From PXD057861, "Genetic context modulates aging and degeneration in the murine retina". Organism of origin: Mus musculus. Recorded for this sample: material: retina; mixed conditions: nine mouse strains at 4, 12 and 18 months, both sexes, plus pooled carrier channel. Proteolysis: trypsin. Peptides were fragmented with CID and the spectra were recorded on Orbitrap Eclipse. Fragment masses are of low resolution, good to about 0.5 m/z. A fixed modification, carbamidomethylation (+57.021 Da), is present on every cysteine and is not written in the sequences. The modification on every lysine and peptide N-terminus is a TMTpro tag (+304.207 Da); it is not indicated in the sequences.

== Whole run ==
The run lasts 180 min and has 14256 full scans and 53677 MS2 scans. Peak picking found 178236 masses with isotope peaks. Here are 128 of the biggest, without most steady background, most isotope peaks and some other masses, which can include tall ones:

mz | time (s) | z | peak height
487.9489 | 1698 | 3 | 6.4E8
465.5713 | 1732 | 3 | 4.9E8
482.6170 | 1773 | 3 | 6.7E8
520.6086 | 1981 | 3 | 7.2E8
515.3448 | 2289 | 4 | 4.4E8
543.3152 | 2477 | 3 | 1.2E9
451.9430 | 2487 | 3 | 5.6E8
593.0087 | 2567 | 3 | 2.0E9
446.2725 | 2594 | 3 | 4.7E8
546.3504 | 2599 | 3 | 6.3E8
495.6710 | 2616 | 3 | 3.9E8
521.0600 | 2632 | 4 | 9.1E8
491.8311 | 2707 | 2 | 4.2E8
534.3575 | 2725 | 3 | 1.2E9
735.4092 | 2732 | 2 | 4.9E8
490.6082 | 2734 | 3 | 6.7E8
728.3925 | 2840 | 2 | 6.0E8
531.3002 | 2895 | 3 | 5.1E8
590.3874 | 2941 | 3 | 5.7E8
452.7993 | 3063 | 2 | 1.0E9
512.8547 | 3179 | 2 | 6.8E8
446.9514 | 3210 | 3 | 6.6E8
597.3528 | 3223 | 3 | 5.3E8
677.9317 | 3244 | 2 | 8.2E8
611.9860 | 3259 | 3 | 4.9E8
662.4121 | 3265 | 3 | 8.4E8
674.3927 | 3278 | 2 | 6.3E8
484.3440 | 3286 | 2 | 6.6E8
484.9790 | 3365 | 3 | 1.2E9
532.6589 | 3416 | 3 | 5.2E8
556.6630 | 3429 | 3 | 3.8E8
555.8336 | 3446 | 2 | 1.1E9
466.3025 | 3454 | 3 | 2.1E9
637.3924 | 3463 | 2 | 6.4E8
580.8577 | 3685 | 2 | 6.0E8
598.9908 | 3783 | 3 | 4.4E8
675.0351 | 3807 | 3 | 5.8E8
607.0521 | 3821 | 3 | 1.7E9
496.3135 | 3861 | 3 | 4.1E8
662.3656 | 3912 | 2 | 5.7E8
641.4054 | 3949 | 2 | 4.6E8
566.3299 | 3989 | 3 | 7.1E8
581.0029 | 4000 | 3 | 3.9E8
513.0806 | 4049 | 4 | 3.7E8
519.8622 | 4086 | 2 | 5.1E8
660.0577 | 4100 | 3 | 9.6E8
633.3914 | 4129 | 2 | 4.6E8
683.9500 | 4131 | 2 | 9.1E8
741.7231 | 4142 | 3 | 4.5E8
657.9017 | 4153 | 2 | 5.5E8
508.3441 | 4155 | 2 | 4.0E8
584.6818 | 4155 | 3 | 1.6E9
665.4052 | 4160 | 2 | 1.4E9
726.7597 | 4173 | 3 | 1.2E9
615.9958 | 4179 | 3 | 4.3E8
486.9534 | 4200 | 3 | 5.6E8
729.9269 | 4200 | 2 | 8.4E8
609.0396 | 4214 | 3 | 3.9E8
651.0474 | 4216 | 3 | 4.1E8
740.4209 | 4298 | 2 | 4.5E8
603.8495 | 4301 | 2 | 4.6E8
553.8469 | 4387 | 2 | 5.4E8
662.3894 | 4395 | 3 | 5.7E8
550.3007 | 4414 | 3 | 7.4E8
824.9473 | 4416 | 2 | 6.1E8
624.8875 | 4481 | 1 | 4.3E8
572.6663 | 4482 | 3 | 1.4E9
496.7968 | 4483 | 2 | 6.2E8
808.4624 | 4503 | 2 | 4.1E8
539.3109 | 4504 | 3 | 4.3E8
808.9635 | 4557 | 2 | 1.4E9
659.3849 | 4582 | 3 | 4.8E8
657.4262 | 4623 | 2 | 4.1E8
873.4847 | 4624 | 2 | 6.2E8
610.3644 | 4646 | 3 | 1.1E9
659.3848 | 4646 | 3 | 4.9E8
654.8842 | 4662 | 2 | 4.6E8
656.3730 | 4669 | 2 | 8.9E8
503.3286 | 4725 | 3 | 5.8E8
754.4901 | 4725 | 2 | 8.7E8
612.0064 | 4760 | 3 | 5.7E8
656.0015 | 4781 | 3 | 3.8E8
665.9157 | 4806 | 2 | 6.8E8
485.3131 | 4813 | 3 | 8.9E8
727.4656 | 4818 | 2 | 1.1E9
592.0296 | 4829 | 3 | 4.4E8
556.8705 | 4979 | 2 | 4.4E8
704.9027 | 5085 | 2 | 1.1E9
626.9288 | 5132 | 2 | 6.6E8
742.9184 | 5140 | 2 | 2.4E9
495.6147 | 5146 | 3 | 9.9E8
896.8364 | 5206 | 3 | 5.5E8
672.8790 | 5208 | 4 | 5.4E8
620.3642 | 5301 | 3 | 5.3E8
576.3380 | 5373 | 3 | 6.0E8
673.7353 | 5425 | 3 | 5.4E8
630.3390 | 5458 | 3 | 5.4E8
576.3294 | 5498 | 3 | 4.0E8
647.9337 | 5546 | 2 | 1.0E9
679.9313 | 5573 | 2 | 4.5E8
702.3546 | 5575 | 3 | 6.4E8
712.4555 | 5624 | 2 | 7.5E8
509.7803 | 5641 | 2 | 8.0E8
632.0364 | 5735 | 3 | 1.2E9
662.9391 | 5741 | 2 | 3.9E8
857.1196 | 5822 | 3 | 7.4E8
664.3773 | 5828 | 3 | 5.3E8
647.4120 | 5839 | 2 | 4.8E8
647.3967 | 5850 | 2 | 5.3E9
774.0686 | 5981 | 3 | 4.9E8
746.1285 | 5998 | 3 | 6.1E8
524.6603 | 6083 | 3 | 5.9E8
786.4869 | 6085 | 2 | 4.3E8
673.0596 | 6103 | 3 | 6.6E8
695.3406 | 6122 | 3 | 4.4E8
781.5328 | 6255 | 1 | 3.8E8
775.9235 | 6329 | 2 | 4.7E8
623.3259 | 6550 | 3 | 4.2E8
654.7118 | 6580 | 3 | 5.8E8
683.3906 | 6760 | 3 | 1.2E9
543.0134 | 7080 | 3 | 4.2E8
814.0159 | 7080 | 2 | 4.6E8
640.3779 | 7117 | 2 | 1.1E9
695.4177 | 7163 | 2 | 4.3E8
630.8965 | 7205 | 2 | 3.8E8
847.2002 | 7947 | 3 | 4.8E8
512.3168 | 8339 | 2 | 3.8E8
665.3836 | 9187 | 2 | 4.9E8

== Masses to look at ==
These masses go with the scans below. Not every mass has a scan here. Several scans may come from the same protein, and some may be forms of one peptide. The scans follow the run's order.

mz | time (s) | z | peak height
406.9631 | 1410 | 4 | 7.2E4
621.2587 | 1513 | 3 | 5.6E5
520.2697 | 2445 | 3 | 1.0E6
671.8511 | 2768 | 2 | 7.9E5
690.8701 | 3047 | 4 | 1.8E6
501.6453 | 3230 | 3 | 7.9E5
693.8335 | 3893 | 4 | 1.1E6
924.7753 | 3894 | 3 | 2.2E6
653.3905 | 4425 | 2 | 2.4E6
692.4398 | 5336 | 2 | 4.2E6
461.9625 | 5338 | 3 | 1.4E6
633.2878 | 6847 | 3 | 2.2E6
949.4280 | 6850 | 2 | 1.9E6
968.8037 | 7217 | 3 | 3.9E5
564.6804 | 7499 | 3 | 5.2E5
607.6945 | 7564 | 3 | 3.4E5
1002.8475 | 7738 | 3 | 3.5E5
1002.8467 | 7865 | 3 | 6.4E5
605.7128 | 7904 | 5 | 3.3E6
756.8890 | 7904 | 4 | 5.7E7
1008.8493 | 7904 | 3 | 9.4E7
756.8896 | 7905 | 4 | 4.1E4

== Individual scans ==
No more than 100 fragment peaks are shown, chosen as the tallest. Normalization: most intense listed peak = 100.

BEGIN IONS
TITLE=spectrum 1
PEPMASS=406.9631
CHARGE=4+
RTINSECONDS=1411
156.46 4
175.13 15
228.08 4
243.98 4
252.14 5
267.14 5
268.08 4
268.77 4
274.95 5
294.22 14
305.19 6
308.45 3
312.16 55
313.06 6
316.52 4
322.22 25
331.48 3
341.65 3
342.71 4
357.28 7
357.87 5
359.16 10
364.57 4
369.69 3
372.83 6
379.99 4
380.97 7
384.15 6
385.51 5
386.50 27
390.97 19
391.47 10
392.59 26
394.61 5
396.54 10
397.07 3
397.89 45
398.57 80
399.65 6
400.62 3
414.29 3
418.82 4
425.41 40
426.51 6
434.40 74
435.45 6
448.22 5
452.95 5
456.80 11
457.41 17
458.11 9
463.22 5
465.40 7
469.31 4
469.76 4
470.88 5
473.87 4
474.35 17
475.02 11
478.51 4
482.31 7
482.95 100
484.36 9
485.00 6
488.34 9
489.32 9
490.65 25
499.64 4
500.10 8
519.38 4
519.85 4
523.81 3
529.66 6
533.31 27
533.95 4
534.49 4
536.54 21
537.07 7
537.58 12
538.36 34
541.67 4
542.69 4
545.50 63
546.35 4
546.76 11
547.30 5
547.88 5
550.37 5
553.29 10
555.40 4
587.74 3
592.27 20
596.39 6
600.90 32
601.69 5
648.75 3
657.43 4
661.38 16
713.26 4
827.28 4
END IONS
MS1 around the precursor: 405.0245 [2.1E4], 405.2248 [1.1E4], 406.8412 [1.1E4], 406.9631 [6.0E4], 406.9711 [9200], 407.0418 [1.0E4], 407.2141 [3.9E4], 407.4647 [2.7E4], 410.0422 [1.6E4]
Best hit: EVQHNCQLHR
Conf.: firm
Ions assigned:
175.13,y(1)
294.22,y(2)-H2O
312.16,y(2)
397.89,y(9)+++
425.41,y(3)
426.51,y(3) 13C
434.40,b(1)
435.45,b(1) 13C
456.80,b(5)++
482.95,y(7)++
484.36,b(9)+++
533.31,b(2)
546.76,y(8)++
553.29,y(4)
592.27,b(7)-NH3++ or b(7)-H2O++
600.90,b(7)++
661.38,b(3)

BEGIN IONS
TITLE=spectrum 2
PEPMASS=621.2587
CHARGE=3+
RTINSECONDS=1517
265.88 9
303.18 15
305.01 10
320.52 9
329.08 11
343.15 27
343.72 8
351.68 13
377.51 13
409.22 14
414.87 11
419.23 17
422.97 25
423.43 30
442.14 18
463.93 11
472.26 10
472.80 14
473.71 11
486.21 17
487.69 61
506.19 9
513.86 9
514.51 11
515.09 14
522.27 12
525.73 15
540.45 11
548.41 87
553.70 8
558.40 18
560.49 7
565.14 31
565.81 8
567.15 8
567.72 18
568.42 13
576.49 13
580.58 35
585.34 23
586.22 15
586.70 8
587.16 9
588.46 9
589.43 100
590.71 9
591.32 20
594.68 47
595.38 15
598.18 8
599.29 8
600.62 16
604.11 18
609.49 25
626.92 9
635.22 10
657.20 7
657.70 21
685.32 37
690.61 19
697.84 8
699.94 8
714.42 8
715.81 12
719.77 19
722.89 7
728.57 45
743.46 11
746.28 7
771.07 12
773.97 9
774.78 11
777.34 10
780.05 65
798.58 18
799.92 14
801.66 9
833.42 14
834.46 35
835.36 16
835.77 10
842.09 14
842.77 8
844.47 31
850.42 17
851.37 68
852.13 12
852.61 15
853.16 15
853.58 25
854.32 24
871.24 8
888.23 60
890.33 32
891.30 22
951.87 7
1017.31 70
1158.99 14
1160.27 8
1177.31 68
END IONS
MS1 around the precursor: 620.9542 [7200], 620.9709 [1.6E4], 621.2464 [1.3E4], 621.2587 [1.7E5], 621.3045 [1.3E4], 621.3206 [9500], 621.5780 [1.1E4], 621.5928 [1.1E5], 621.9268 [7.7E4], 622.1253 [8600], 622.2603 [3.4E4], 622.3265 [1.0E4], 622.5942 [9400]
Best hit: NEHCECYTCER
Conf.: firm
Ions assigned:
343.15,b(3)++
419.23,b(1)
487.69,b(5)++
565.14,y(4)
567.72,b(6)++
589.43,y(8)++
657.70,y(9)++
685.32,b(3)
699.94,b(8)++
780.05,b(9)++
844.47,b(10)++
871.24,y(6)-NH3
888.23,y(6)
1017.31,y(7)
1177.31,y(8)

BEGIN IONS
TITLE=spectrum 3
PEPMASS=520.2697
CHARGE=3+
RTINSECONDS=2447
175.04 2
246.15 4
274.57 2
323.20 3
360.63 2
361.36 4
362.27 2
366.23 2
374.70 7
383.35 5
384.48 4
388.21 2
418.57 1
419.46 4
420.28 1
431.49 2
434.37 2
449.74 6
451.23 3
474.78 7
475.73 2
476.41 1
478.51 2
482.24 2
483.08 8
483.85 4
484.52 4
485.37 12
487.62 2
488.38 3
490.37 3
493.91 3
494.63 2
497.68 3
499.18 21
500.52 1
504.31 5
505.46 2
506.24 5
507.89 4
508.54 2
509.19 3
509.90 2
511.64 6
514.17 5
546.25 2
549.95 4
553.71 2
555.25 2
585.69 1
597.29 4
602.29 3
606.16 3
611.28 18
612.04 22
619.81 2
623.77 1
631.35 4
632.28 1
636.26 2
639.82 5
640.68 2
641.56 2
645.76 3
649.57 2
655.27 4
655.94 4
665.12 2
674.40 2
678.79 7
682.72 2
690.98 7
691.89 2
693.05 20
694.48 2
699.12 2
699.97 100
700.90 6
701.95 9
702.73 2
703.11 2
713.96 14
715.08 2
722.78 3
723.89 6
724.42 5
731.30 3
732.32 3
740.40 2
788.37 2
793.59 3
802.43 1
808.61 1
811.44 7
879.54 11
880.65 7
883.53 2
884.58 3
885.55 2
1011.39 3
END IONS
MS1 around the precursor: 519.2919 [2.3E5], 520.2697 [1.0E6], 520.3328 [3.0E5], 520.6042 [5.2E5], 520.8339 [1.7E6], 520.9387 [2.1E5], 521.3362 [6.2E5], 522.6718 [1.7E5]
Best hit: SRAEAESWYR
Conf.: good
Ions assigned:
175.04,y(1)
611.28,y(4)
693.05,b(9)++
740.40,y(5)
811.44,y(6)
1011.39,y(8)

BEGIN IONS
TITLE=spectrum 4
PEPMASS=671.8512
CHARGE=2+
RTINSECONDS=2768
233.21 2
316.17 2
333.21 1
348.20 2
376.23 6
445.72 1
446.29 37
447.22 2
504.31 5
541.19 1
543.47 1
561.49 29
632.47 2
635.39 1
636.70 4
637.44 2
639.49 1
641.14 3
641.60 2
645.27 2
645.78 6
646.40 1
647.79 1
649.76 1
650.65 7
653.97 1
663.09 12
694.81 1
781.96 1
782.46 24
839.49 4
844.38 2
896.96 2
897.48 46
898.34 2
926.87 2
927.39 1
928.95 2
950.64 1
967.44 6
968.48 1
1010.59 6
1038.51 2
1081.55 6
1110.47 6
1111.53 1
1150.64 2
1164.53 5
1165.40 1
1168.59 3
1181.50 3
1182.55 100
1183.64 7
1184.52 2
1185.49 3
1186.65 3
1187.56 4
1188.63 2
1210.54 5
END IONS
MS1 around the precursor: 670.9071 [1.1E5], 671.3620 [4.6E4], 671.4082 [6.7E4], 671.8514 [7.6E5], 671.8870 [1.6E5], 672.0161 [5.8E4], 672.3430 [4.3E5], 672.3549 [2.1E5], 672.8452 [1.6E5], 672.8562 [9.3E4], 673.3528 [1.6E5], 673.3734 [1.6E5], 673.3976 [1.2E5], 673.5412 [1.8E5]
Best hit: AQYDDIASR
Conf.: firm
Ions assigned:
333.21,y(3)
376.23,b(1)
446.29,y(4)
447.22,y(4) 13C
504.31,b(2)
561.49,y(5)
663.09,parent-H2O++
782.46,b(4)
839.49,y(7)
897.48,b(5)
898.34,b(5) 13C
967.44,y(8)
968.48,y(8) 13C
1010.59,b(6)
1081.55,b(7)
1150.64,b(8)-H2O
1168.59,b(8)

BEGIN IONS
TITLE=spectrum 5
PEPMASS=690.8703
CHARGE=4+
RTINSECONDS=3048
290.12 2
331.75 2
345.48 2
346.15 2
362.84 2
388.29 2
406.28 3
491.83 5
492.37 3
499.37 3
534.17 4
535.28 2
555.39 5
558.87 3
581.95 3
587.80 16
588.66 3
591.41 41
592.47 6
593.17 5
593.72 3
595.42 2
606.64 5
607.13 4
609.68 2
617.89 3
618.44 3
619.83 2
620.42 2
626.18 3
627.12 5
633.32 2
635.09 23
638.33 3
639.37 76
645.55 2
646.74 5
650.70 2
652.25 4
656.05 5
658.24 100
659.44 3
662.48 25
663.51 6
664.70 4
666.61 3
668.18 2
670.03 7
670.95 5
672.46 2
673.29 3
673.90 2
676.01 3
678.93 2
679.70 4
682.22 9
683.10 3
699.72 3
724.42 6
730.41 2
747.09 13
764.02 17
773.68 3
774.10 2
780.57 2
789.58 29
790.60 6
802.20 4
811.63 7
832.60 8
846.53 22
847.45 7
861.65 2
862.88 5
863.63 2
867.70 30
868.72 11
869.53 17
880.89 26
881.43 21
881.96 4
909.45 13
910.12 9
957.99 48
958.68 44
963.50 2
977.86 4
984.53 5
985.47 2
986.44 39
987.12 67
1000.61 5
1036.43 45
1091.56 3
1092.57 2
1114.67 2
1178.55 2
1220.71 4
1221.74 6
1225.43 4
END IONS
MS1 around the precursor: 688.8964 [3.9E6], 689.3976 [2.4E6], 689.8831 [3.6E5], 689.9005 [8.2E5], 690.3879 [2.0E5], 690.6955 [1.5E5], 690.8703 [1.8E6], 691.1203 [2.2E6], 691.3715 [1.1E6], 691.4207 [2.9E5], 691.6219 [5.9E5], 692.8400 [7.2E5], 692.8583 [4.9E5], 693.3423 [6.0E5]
Best hit: TQGVVGPGPHEEQRPYPQGLPGR
Conf.: firm
Ions assigned:
406.28,b(1)
499.37,y(5)
587.80,y(15)+++
591.41,b(3)
592.47,b(3) 13C
635.09,y(11)++
639.37,y(17)+++
658.24,y(18)+++
662.48,a(4)
682.22,b(11)++
724.42,y(7)
747.09,b(12)++
764.02,y(13)++
789.58,b(5)
790.60,b(5) 13C
846.53,b(6)
847.45,b(6) 13C
869.53,y(8)-H2O
880.89,y(15)++
909.45,y(16)++
957.99,y(17)++
984.53,y(9)
985.47,y(9) 13C
986.44,y(18)++
1000.61,b(8)
1036.43,y(19)++

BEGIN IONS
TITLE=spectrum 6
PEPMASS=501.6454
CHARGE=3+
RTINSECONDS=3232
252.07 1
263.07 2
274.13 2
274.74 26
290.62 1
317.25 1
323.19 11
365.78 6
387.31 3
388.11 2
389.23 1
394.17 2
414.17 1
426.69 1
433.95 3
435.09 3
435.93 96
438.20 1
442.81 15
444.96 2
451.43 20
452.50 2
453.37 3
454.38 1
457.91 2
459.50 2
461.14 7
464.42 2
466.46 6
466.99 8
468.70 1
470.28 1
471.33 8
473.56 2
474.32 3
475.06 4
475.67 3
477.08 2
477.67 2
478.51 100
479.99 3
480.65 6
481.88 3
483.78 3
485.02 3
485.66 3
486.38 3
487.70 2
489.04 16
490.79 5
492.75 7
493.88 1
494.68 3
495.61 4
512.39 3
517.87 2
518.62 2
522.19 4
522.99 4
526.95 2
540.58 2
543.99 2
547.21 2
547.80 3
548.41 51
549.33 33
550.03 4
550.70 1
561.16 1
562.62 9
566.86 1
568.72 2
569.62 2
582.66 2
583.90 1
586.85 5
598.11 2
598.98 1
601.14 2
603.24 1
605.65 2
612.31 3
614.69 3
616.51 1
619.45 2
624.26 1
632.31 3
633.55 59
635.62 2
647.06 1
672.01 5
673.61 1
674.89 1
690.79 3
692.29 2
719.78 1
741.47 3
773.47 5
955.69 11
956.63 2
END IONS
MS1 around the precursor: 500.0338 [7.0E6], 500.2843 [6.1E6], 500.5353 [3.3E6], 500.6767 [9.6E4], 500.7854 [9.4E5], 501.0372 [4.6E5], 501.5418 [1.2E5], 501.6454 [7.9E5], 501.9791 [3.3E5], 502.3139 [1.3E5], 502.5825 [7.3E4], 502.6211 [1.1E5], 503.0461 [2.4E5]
Best hit: SAVAPPGAPK
Conf.: firm
Ions assigned:
274.74,y(2)++
387.31,y(5)++
435.93,y(6)++
442.81,b(7)++
451.43,y(1)
452.50,y(1) 13C
471.33,y(7)++
478.51,b(8)++
548.41,y(2)
562.62,b(3)
633.55,b(4)
773.47,y(5)
955.69,b(8)
956.63,b(8) 13C

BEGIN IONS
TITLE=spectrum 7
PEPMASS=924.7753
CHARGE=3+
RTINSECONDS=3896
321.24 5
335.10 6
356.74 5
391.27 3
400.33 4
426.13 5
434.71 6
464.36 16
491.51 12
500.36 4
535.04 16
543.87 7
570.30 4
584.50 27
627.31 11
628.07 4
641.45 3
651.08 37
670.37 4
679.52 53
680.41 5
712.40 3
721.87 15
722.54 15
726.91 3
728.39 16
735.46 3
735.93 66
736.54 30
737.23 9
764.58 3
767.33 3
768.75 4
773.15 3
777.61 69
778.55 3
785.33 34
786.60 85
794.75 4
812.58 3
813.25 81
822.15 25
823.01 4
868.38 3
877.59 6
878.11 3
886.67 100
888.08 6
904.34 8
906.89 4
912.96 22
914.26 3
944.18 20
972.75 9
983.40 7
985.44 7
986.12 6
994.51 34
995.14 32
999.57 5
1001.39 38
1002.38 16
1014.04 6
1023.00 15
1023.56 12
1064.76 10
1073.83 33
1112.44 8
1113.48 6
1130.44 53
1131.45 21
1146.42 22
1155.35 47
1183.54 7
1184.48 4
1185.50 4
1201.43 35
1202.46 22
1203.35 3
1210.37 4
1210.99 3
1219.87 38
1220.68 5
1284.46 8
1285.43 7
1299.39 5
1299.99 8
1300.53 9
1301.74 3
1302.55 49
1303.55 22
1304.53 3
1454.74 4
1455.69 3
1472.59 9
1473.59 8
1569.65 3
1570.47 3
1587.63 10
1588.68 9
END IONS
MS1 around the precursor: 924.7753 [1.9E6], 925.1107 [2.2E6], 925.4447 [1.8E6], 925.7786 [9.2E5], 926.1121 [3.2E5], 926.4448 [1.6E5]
Best hit: QHAASSLSVDGLTAEDTGTYECR
Conf.: good
Ions assigned:
321.24,b(3)++
335.10,y(2)
356.74,b(4)++
400.33,b(5)++
464.36,y(3)
500.36,b(7)++
543.87,b(8)++
570.30,b(2)
584.50,b(9)-H2O++
627.31,y(4)
641.45,b(3)
651.08,b(10)++
670.37,b(11)-H2O++
679.52,b(11)++
712.40,b(4)
726.91,b(12)-H2O++
728.39,y(5)
735.93,b(12)++
737.23,y(13)++
767.33,y(6)-H2O
777.61,b(13)-H2O++
785.33,y(6)
786.60,b(13)++
822.15,b(14)++
886.67,b(15)++
944.18,b(16)++ or y(17)++
983.40,y(8)-H2O
994.51,b(17)++
999.57,b(7)
1001.39,y(8)
1002.38,y(8) 13C
1014.04,b(18)-H2O++
1023.00,b(18)++
1064.76,b(19)-H2O++
1073.83,b(19)++
1112.44,y(9)-H2O
1130.44,y(9)
1131.45,y(9) 13C
1155.35,b(20)++
1183.54,y(10)-H2O
1201.43,y(10)
1202.46,y(10) 13C
1219.87,b(21)++
1299.99,b(22)++
1302.55,y(11)
1303.55,y(11) 13C
1472.59,y(13)
1473.59,y(13) 13C
1569.65,y(14)-H2O
1570.47,y(14)-H2O 13C
1587.63,y(14)
1588.68,y(14) 13C

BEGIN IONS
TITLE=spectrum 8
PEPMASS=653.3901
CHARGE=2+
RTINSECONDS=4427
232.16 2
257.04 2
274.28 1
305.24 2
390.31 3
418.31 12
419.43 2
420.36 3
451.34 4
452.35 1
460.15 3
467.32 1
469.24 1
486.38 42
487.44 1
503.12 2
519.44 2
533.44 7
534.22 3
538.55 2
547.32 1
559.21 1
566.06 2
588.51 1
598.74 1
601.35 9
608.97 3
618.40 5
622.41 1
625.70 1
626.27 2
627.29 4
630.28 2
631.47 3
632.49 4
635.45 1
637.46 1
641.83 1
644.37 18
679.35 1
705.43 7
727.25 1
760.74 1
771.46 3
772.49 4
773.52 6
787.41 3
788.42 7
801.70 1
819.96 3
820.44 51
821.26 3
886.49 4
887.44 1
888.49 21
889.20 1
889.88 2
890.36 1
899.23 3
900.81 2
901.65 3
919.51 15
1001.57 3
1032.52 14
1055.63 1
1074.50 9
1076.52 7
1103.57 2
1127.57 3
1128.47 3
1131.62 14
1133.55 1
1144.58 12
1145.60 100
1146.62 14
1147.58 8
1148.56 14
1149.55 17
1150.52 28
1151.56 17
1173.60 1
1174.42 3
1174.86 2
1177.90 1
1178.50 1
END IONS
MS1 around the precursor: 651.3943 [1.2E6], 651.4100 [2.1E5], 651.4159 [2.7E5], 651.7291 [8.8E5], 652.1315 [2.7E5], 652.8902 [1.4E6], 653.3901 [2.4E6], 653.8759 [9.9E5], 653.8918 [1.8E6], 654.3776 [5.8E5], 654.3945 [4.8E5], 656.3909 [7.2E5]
Best hit: LTGEDVLVR
Conf.: firm
Ions assigned:
390.31,a(1)
418.31,b(1)
419.43,b(1) 13C
486.38,y(4)
487.44,y(4) 13C
519.44,b(2)
601.35,y(5)
644.37,parent-H2O++
705.43,b(4)
787.41,y(7)
820.44,b(5)
821.26,b(5) 13C
888.49,y(8)
919.51,b(6)
1032.52,b(7)
1131.62,b(8)

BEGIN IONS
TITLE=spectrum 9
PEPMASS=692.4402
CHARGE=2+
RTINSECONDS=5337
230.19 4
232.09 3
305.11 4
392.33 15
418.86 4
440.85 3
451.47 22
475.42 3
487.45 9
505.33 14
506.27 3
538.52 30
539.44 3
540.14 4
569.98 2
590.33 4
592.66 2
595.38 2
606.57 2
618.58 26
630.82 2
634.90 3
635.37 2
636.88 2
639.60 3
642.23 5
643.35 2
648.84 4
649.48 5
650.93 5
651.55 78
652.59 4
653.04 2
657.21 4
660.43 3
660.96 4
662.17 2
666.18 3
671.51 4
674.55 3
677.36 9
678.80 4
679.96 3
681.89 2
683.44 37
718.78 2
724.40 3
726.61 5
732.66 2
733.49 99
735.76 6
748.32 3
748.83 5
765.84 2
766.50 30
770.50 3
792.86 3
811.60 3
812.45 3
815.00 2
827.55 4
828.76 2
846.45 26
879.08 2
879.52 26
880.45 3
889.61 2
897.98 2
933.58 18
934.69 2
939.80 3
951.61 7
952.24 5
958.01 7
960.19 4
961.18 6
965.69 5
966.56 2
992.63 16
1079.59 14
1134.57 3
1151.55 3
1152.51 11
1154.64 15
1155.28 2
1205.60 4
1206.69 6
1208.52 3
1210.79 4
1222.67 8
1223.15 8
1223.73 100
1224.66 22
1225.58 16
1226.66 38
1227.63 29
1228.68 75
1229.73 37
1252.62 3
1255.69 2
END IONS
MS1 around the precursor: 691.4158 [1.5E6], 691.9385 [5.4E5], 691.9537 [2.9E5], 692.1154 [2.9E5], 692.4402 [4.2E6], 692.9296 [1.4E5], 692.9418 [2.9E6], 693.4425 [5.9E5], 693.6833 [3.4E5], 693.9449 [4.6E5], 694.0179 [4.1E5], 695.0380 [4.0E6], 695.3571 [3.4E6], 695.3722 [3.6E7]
Best hit: SILDLSK
Conf.: firm
Ions assigned:
392.33,b(1)
451.47,y(1)
487.45,b(2)-H2O
505.33,b(2)
506.27,b(2) 13C
538.52,y(2)
539.44,y(2) 13C
618.58,b(3)
651.55,y(3)
652.59,y(3) 13C
683.44,parent-H2O++
733.49,b(4)
766.50,y(4)
846.45,b(5)
879.52,y(5)
880.45,y(5) 13C
933.58,b(6)
934.69,b(6) 13C
992.63,y(6)

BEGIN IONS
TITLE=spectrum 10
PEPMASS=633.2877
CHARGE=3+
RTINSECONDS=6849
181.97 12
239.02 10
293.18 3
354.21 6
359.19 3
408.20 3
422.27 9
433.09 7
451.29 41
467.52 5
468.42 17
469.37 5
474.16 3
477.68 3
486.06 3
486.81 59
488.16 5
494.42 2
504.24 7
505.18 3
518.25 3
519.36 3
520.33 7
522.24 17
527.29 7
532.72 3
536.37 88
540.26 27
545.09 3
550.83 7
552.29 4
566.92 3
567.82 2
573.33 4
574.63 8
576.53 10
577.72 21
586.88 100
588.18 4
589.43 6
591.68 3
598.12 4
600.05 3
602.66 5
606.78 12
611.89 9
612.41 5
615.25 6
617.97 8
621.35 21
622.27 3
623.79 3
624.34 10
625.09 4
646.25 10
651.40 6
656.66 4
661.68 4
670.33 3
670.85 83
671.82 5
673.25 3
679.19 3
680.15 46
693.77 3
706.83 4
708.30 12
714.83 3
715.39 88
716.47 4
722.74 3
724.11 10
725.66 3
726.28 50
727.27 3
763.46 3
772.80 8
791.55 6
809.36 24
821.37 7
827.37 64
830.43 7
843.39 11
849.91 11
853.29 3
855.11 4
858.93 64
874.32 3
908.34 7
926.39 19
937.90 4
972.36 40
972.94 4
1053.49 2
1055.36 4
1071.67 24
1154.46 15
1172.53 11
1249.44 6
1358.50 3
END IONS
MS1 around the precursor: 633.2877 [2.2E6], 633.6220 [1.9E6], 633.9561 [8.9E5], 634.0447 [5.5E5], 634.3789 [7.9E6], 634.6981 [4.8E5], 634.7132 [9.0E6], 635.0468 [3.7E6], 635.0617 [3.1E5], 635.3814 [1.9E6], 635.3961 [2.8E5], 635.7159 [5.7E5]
Best hit: YPDYEVTWADDGY
Conf.: firm
Ions assigned:
181.97,y(1)
239.02,y(2)
354.21,y(3)
422.27,b(4)++
468.42,b(1)
469.37,b(1) 13C
486.81,b(5)++
522.24,y(5)-H2O
536.37,b(6)++
540.26,y(5)
577.72,b(7)-H2O++
586.88,b(7)++
670.85,b(8)-H2O++
680.15,b(8)++
708.30,y(6)-H2O
715.39,b(9)++
726.28,y(6)
727.27,y(6) 13C
772.80,b(10)++
809.36,y(7)-H2O
827.37,y(7)
843.39,b(4)
849.91,b(12)-H2O++
858.93,b(12)++
926.39,y(8)
972.36,b(5)
1055.36,y(9)
1071.67,b(6)
1172.53,b(7)

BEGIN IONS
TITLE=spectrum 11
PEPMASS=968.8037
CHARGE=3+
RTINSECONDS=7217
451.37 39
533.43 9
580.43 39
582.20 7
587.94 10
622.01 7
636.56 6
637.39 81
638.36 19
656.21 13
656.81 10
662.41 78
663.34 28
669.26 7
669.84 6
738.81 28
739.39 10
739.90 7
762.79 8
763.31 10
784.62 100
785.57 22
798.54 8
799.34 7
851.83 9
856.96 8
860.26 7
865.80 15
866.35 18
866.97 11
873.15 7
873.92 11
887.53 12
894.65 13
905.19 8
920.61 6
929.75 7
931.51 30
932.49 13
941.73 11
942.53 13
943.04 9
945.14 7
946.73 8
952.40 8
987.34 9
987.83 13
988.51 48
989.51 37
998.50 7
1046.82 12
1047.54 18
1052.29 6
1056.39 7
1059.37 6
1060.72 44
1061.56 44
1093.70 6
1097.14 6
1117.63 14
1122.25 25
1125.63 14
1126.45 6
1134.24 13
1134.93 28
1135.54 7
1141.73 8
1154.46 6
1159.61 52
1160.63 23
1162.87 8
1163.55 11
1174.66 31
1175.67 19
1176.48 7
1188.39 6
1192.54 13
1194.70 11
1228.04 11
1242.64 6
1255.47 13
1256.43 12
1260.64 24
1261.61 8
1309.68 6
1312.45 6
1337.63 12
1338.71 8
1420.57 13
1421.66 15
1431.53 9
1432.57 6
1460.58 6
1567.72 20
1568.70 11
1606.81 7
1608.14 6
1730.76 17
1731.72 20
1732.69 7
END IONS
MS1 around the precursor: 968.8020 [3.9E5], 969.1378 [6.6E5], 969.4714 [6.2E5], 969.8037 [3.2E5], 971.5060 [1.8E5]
Best hit: DIEPGDEVTCFYGEGFFGEK
Conf.: firm
Ions assigned:
451.37,y(1)
533.43,b(2)
580.43,y(2)
587.94,y(8)++
637.39,y(3)
638.36,y(3) 13C
662.41,b(3)
663.34,b(3) 13C
784.62,b(11)++ or y(4)
798.54,b(5)-H2O
856.96,b(12)-H2O++
865.80,b(12)++
894.65,b(13)++
931.51,y(5) or b(6)
987.34,b(15)++ or y(14)++
988.51,y(6)
989.51,y(6) 13C
1060.72,b(16)++ or b(7)
1117.63,y(7)
1122.25,y(17)++
1125.63,b(17)-H2O++
1159.61,b(8)
1160.63,b(8) 13C
1174.66,y(8)
1175.67,y(8) 13C
1228.04,b(19)++
1242.64,b(9)-H2O
1260.64,b(9)
1261.61,b(9) 13C
1337.63,y(9)
1338.71,y(9) 13C
1420.57,b(10)
1567.72,b(11)
1568.70,b(11) 13C
1730.76,b(12)
1731.72,b(12) 13C

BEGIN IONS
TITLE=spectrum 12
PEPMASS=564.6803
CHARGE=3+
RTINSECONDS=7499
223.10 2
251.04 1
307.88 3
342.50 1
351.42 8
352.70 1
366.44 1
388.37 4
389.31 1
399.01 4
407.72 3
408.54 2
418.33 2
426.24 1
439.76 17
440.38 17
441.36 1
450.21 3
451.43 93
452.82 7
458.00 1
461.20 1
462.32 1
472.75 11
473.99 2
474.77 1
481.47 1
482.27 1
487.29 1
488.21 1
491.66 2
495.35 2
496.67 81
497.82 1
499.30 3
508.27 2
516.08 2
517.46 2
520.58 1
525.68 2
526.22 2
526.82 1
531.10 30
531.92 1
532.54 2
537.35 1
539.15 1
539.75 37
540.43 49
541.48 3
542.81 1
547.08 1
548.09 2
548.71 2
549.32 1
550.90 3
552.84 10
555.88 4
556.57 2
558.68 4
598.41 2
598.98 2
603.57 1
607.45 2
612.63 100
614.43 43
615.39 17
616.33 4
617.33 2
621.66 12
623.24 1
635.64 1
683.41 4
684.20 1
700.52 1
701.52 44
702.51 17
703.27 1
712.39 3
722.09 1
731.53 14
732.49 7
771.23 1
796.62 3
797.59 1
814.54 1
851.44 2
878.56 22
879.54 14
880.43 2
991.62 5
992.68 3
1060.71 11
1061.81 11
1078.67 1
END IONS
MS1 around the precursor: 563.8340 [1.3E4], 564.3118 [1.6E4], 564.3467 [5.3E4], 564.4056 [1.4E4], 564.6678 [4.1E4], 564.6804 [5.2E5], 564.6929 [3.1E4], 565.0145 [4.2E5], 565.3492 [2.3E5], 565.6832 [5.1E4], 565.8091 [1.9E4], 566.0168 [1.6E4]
Best hit: LVVDFLSYK
Conf.: firm
Ions assigned:
307.88,y(2)++
351.42,y(3)++
407.72,y(4)++
418.33,b(1)
439.76,b(5)++
451.43,y(1)
472.75,y(5)-NH3++ or y(5)-H2O++
496.67,b(6)++
531.10,b(7)-H2O++
539.75,b(7)++
612.63,b(8)-H2O++
614.43,y(2)
615.39,y(2) 13C
621.66,b(8)++
683.41,y(3)-H2O
701.52,y(3)
702.51,y(3) 13C
731.53,b(4)
732.49,b(4) 13C
796.62,y(4)-H2O
797.59,y(4)-H2O 13C
878.56,b(5)
879.54,b(5) 13C
991.62,b(6)
992.68,b(6) 13C
1060.71,b(7)-H2O

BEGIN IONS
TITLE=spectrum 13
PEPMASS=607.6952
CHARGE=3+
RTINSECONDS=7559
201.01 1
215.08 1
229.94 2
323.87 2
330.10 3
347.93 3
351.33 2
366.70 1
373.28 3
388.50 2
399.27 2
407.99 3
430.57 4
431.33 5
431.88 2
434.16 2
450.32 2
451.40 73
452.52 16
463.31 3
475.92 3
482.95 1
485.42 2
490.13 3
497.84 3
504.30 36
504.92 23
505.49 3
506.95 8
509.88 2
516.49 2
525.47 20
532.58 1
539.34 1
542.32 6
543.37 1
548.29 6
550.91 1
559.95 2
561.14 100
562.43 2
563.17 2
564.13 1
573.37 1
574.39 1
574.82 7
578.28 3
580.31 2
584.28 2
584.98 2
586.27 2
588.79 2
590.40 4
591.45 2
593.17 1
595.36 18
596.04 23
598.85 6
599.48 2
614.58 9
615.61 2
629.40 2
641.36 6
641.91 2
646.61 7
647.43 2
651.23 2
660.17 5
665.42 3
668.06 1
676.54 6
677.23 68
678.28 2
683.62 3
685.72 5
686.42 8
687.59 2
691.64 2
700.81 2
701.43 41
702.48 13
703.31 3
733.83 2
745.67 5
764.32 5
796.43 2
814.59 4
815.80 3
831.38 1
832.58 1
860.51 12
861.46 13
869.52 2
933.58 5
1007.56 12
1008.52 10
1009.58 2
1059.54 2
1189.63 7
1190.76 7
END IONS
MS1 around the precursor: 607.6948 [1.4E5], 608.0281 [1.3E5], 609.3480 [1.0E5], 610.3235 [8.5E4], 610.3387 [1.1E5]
Against scan 12, the neutral mass is about 129.04 Da heavier. The peaks in common include scan 12's y(1), y(2) and y(3). Shifted by that mass, divided by the ion's charge: that scan's b(4) to 860.51 (b(5) here), b(5) to 1007.56 (b(6) here), b(5)++ to 504.30 (b(6)++ here), b(6)++ to 561.14 (b(7)++ here).
Best hit: ELVVDFLSYK
Conf.: firm
Ions assigned:
451.40,y(1)
452.52,y(1) 13C
504.30,b(6)++
561.14,b(7)++
595.36,b(8)-H2O++
614.58,y(2)
615.61,y(2) 13C
677.23,b(9)-H2O++
701.43,y(3)
702.48,y(3) 13C
814.59,y(4)
860.51,b(5)
1007.56,b(6)
1008.52,b(6) 13C

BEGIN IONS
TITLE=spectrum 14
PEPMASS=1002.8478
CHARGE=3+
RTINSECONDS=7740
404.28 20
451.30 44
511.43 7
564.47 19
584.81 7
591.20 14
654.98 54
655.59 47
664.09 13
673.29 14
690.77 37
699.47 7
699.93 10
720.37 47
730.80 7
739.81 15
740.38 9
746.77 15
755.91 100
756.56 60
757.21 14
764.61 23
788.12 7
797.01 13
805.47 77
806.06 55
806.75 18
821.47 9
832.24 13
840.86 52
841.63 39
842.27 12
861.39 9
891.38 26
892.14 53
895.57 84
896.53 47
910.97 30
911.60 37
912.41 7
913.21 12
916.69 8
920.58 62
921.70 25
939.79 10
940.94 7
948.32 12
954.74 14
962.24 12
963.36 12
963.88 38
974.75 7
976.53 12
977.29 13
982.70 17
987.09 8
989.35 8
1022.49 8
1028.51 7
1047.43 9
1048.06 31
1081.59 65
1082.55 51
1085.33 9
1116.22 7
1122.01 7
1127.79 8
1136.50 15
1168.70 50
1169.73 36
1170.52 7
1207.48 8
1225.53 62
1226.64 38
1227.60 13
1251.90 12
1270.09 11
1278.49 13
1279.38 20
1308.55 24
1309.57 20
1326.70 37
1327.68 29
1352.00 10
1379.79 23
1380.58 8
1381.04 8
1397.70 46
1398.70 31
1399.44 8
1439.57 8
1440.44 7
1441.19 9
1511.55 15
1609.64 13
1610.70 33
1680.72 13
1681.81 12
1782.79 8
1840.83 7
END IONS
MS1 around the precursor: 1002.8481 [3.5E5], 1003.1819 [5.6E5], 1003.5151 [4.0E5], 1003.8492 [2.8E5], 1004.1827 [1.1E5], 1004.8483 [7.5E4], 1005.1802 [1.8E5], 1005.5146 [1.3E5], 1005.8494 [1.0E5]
Best hit: unidentified

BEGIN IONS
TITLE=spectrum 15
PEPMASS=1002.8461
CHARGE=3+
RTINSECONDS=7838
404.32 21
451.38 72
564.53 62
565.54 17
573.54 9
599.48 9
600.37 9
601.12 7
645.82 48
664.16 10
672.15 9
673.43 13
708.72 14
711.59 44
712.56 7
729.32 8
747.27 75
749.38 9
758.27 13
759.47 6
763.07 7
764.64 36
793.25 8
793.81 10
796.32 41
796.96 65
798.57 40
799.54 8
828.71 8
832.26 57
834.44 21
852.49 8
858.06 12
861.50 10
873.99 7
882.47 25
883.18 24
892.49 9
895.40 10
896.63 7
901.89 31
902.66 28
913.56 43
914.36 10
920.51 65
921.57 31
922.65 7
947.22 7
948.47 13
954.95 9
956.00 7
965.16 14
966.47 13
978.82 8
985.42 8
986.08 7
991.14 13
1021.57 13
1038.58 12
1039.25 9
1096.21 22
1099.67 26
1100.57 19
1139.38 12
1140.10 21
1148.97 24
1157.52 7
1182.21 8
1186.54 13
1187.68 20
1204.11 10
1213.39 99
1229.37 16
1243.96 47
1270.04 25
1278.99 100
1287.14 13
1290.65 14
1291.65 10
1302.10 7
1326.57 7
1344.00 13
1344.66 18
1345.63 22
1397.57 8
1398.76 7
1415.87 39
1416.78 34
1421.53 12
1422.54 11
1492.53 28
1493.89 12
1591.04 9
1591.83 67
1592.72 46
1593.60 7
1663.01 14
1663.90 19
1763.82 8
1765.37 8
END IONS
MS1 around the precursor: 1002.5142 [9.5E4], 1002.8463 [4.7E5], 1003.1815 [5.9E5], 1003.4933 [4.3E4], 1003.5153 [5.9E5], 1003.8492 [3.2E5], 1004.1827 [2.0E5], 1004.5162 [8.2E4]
Best hit: VSCLGVTD[Dehydrated]DGMAVATGSWDSFLK
Conf.: tentative
Other possibilities: VSCLGVTDD[Dehydrated]GMAVATGSWDSFLK - speculative; VSCLGVT[Dehydrated]DDGMAVATGSWDSFLK - speculative
The doubt is over which residue is modified.
Ions assigned for the leading candidate:
404.32,b(1)
451.38,y(1)
564.53,y(2)
565.54,y(2) 13C
708.72,y(10)++
711.59,y(3) or b(11)++
747.27,b(12)++
758.27,y(11)++
764.64,b(4)
793.81,y(12)++
796.32,b(13)++
798.57,y(4)
799.54,y(4) 13C
832.26,b(14)++
882.47,b(15)++
913.56,y(5)
914.36,y(5) 13C
920.51,b(6)
921.57,b(6) 13C
954.95,b(17)++
1021.57,b(7)
1038.58,b(18)-H2O++
1096.21,b(19)-H2O++
1099.67,y(6)
1100.57,y(6) 13C
1148.97,b(20)++
1186.54,y(7)
1213.39,b(21)-H2O++
1243.96,y(8)
1278.99,b(22)++
1290.65,b(10)
1291.65,b(10) 13C
1302.10,y(22)++
1344.66,y(9)
1415.87,y(10)
1416.78,y(10) 13C
1421.53,b(11)
1422.54,b(11) 13C
1591.83,b(13)
1592.72,b(13) 13C
1663.01,b(14)
1663.90,b(14) 13C
1763.82,b(15)

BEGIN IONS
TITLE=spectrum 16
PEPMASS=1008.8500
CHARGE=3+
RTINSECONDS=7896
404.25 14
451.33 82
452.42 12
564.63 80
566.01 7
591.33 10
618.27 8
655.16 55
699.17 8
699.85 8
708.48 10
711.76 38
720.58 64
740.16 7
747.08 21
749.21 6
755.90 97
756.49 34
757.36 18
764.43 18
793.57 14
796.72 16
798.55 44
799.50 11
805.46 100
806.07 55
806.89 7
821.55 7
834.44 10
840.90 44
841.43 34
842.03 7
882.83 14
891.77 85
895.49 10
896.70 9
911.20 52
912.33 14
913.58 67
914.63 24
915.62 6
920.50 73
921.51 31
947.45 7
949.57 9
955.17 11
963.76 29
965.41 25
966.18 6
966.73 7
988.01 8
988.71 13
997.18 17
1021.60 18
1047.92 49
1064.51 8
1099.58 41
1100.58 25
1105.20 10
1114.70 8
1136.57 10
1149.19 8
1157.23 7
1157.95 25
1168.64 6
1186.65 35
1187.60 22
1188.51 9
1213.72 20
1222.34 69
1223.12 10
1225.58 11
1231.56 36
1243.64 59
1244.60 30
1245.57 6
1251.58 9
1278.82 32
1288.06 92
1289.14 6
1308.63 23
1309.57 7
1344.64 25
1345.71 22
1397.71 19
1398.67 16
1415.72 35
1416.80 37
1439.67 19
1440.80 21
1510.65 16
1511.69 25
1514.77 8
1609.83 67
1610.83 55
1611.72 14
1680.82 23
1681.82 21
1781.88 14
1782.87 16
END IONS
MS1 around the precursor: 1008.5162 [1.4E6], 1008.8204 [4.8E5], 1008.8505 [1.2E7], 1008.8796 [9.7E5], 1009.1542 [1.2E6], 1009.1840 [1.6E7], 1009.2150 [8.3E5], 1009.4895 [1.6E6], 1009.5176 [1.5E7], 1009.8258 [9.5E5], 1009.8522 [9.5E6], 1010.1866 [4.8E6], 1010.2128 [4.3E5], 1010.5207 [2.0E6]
Best hit: VSCLGVTDDGMAVATGSWDSFLK
Conf.: firm
Ions assigned:
404.25,b(1)
451.33,y(1)
452.42,y(1) 13C
708.48,y(10)++
720.58,b(11)++
747.08,b(12)-H2O++
755.90,b(12)++
764.43,b(4)
793.57,y(12)++
798.55,y(4)
799.50,y(4) 13C
805.46,b(13)++
821.55,b(5)
840.90,b(14)++
891.77,b(15)++
895.49,y(5)-H2O
911.20,b(16)-H2O++
913.58,y(5)
914.63,y(5) 13C
920.50,b(6)
921.51,b(6) 13C
963.76,b(17)++
1021.60,b(7)
1099.58,y(6)
1100.58,y(6) 13C
1105.20,b(19)-H2O++
1136.57,b(8)
1168.64,y(7)-H2O
1186.65,y(7)
1222.34,b(21)-H2O++
1225.58,y(8)-H2O
1231.56,b(21)++
1243.64,y(8)
1244.60,y(8) 13C
1251.58,b(9)
1278.82,b(22)-H2O++
1288.06,b(22)++
1308.63,b(10)
1309.57,b(10) 13C
1344.64,y(9)
1345.71,y(9) 13C
1397.71,y(10)-H2O
1398.67,y(10)-H2O 13C
1415.72,y(10)
1416.80,y(10) 13C
1439.67,b(11)
1440.80,b(11) 13C
1510.65,b(12)
1514.77,y(11)
1609.83,b(13)
1610.83,b(13) 13C
1680.82,b(14)
1681.82,b(14) 13C
1781.88,b(15)
1782.87,b(15) 13C

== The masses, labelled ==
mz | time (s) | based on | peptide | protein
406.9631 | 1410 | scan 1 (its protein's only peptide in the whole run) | EVQHNCQLHR | Gulp1 (rests on one peptide)
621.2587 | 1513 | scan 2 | NEHCECYTCER | Kmt5c
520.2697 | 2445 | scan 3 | SRAEAESWYR | Krt87 (or a close relative)
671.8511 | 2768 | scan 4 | AQYDDIASR | Krt87 (or a close relative)
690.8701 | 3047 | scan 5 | TQGVVGPGPHEEQRPYPQGLPGR | Bsn
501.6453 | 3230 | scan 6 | SAVAPPGAPK | Gspt1
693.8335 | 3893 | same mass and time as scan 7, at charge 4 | QHAASSLSVDGLTAEDTGTYECR | Bsg
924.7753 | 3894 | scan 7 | QHAASSLSVDGLTAEDTGTYECR | Bsg
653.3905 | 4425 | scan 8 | LTGEDVLVR | Psmd5
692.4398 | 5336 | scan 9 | SILDLSK | Lsm7
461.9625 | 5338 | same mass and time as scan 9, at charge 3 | SILDLSK | Lsm7
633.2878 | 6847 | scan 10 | YPDYEVTWADDGY | Phpt1
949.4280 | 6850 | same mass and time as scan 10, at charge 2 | YPDYEVTWADDGY | Phpt1
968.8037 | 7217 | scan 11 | DIEPGDEVTCFYGEGFFGEK | Kmt5c
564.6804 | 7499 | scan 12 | LVVDFLSYK | Bcl2l1
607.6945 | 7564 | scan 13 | ELVVDFLSYK | Bcl2l1
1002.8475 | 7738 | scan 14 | not assigned | -
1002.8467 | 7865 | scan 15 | VSCLGVTD[Dehydrated]DGMAVATGSWDSFLK (site uncertain) | Gnb1 (or a close relative)
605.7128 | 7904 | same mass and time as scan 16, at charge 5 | VSCLGVTDDGMAVATGSWDSFLK | Gnb1 (or a close relative)
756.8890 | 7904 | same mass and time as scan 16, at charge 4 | VSCLGVTDDGMAVATGSWDSFLK | Gnb1 (or a close relative)
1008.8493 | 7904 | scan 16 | VSCLGVTDDGMAVATGSWDSFLK | Gnb1 (or a close relative)
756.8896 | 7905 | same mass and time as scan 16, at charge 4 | VSCLGVTDDGMAVATGSWDSFLK | Gnb1 (or a close relative)

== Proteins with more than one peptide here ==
- Scans 2 and 11: 2 peptides of Histone-lysine N-methyltransferase KMT5C (Kmt5c, Q6Q783). These scans cover residues 206-236 of its 468 residues.
- Scans 3 and 4: 2 peptides of Keratin, type II cuticular 87 (Krt87, Q6IMF0). These scans cover residues 285-303 of its 495 residues. Each could also come from a close relative.
- Scans 12 and 13: 2 peptides of Bcl-2-like protein 1 (Bcl2l1, Q64373). These scans cover residues 7-16 of its 233 residues.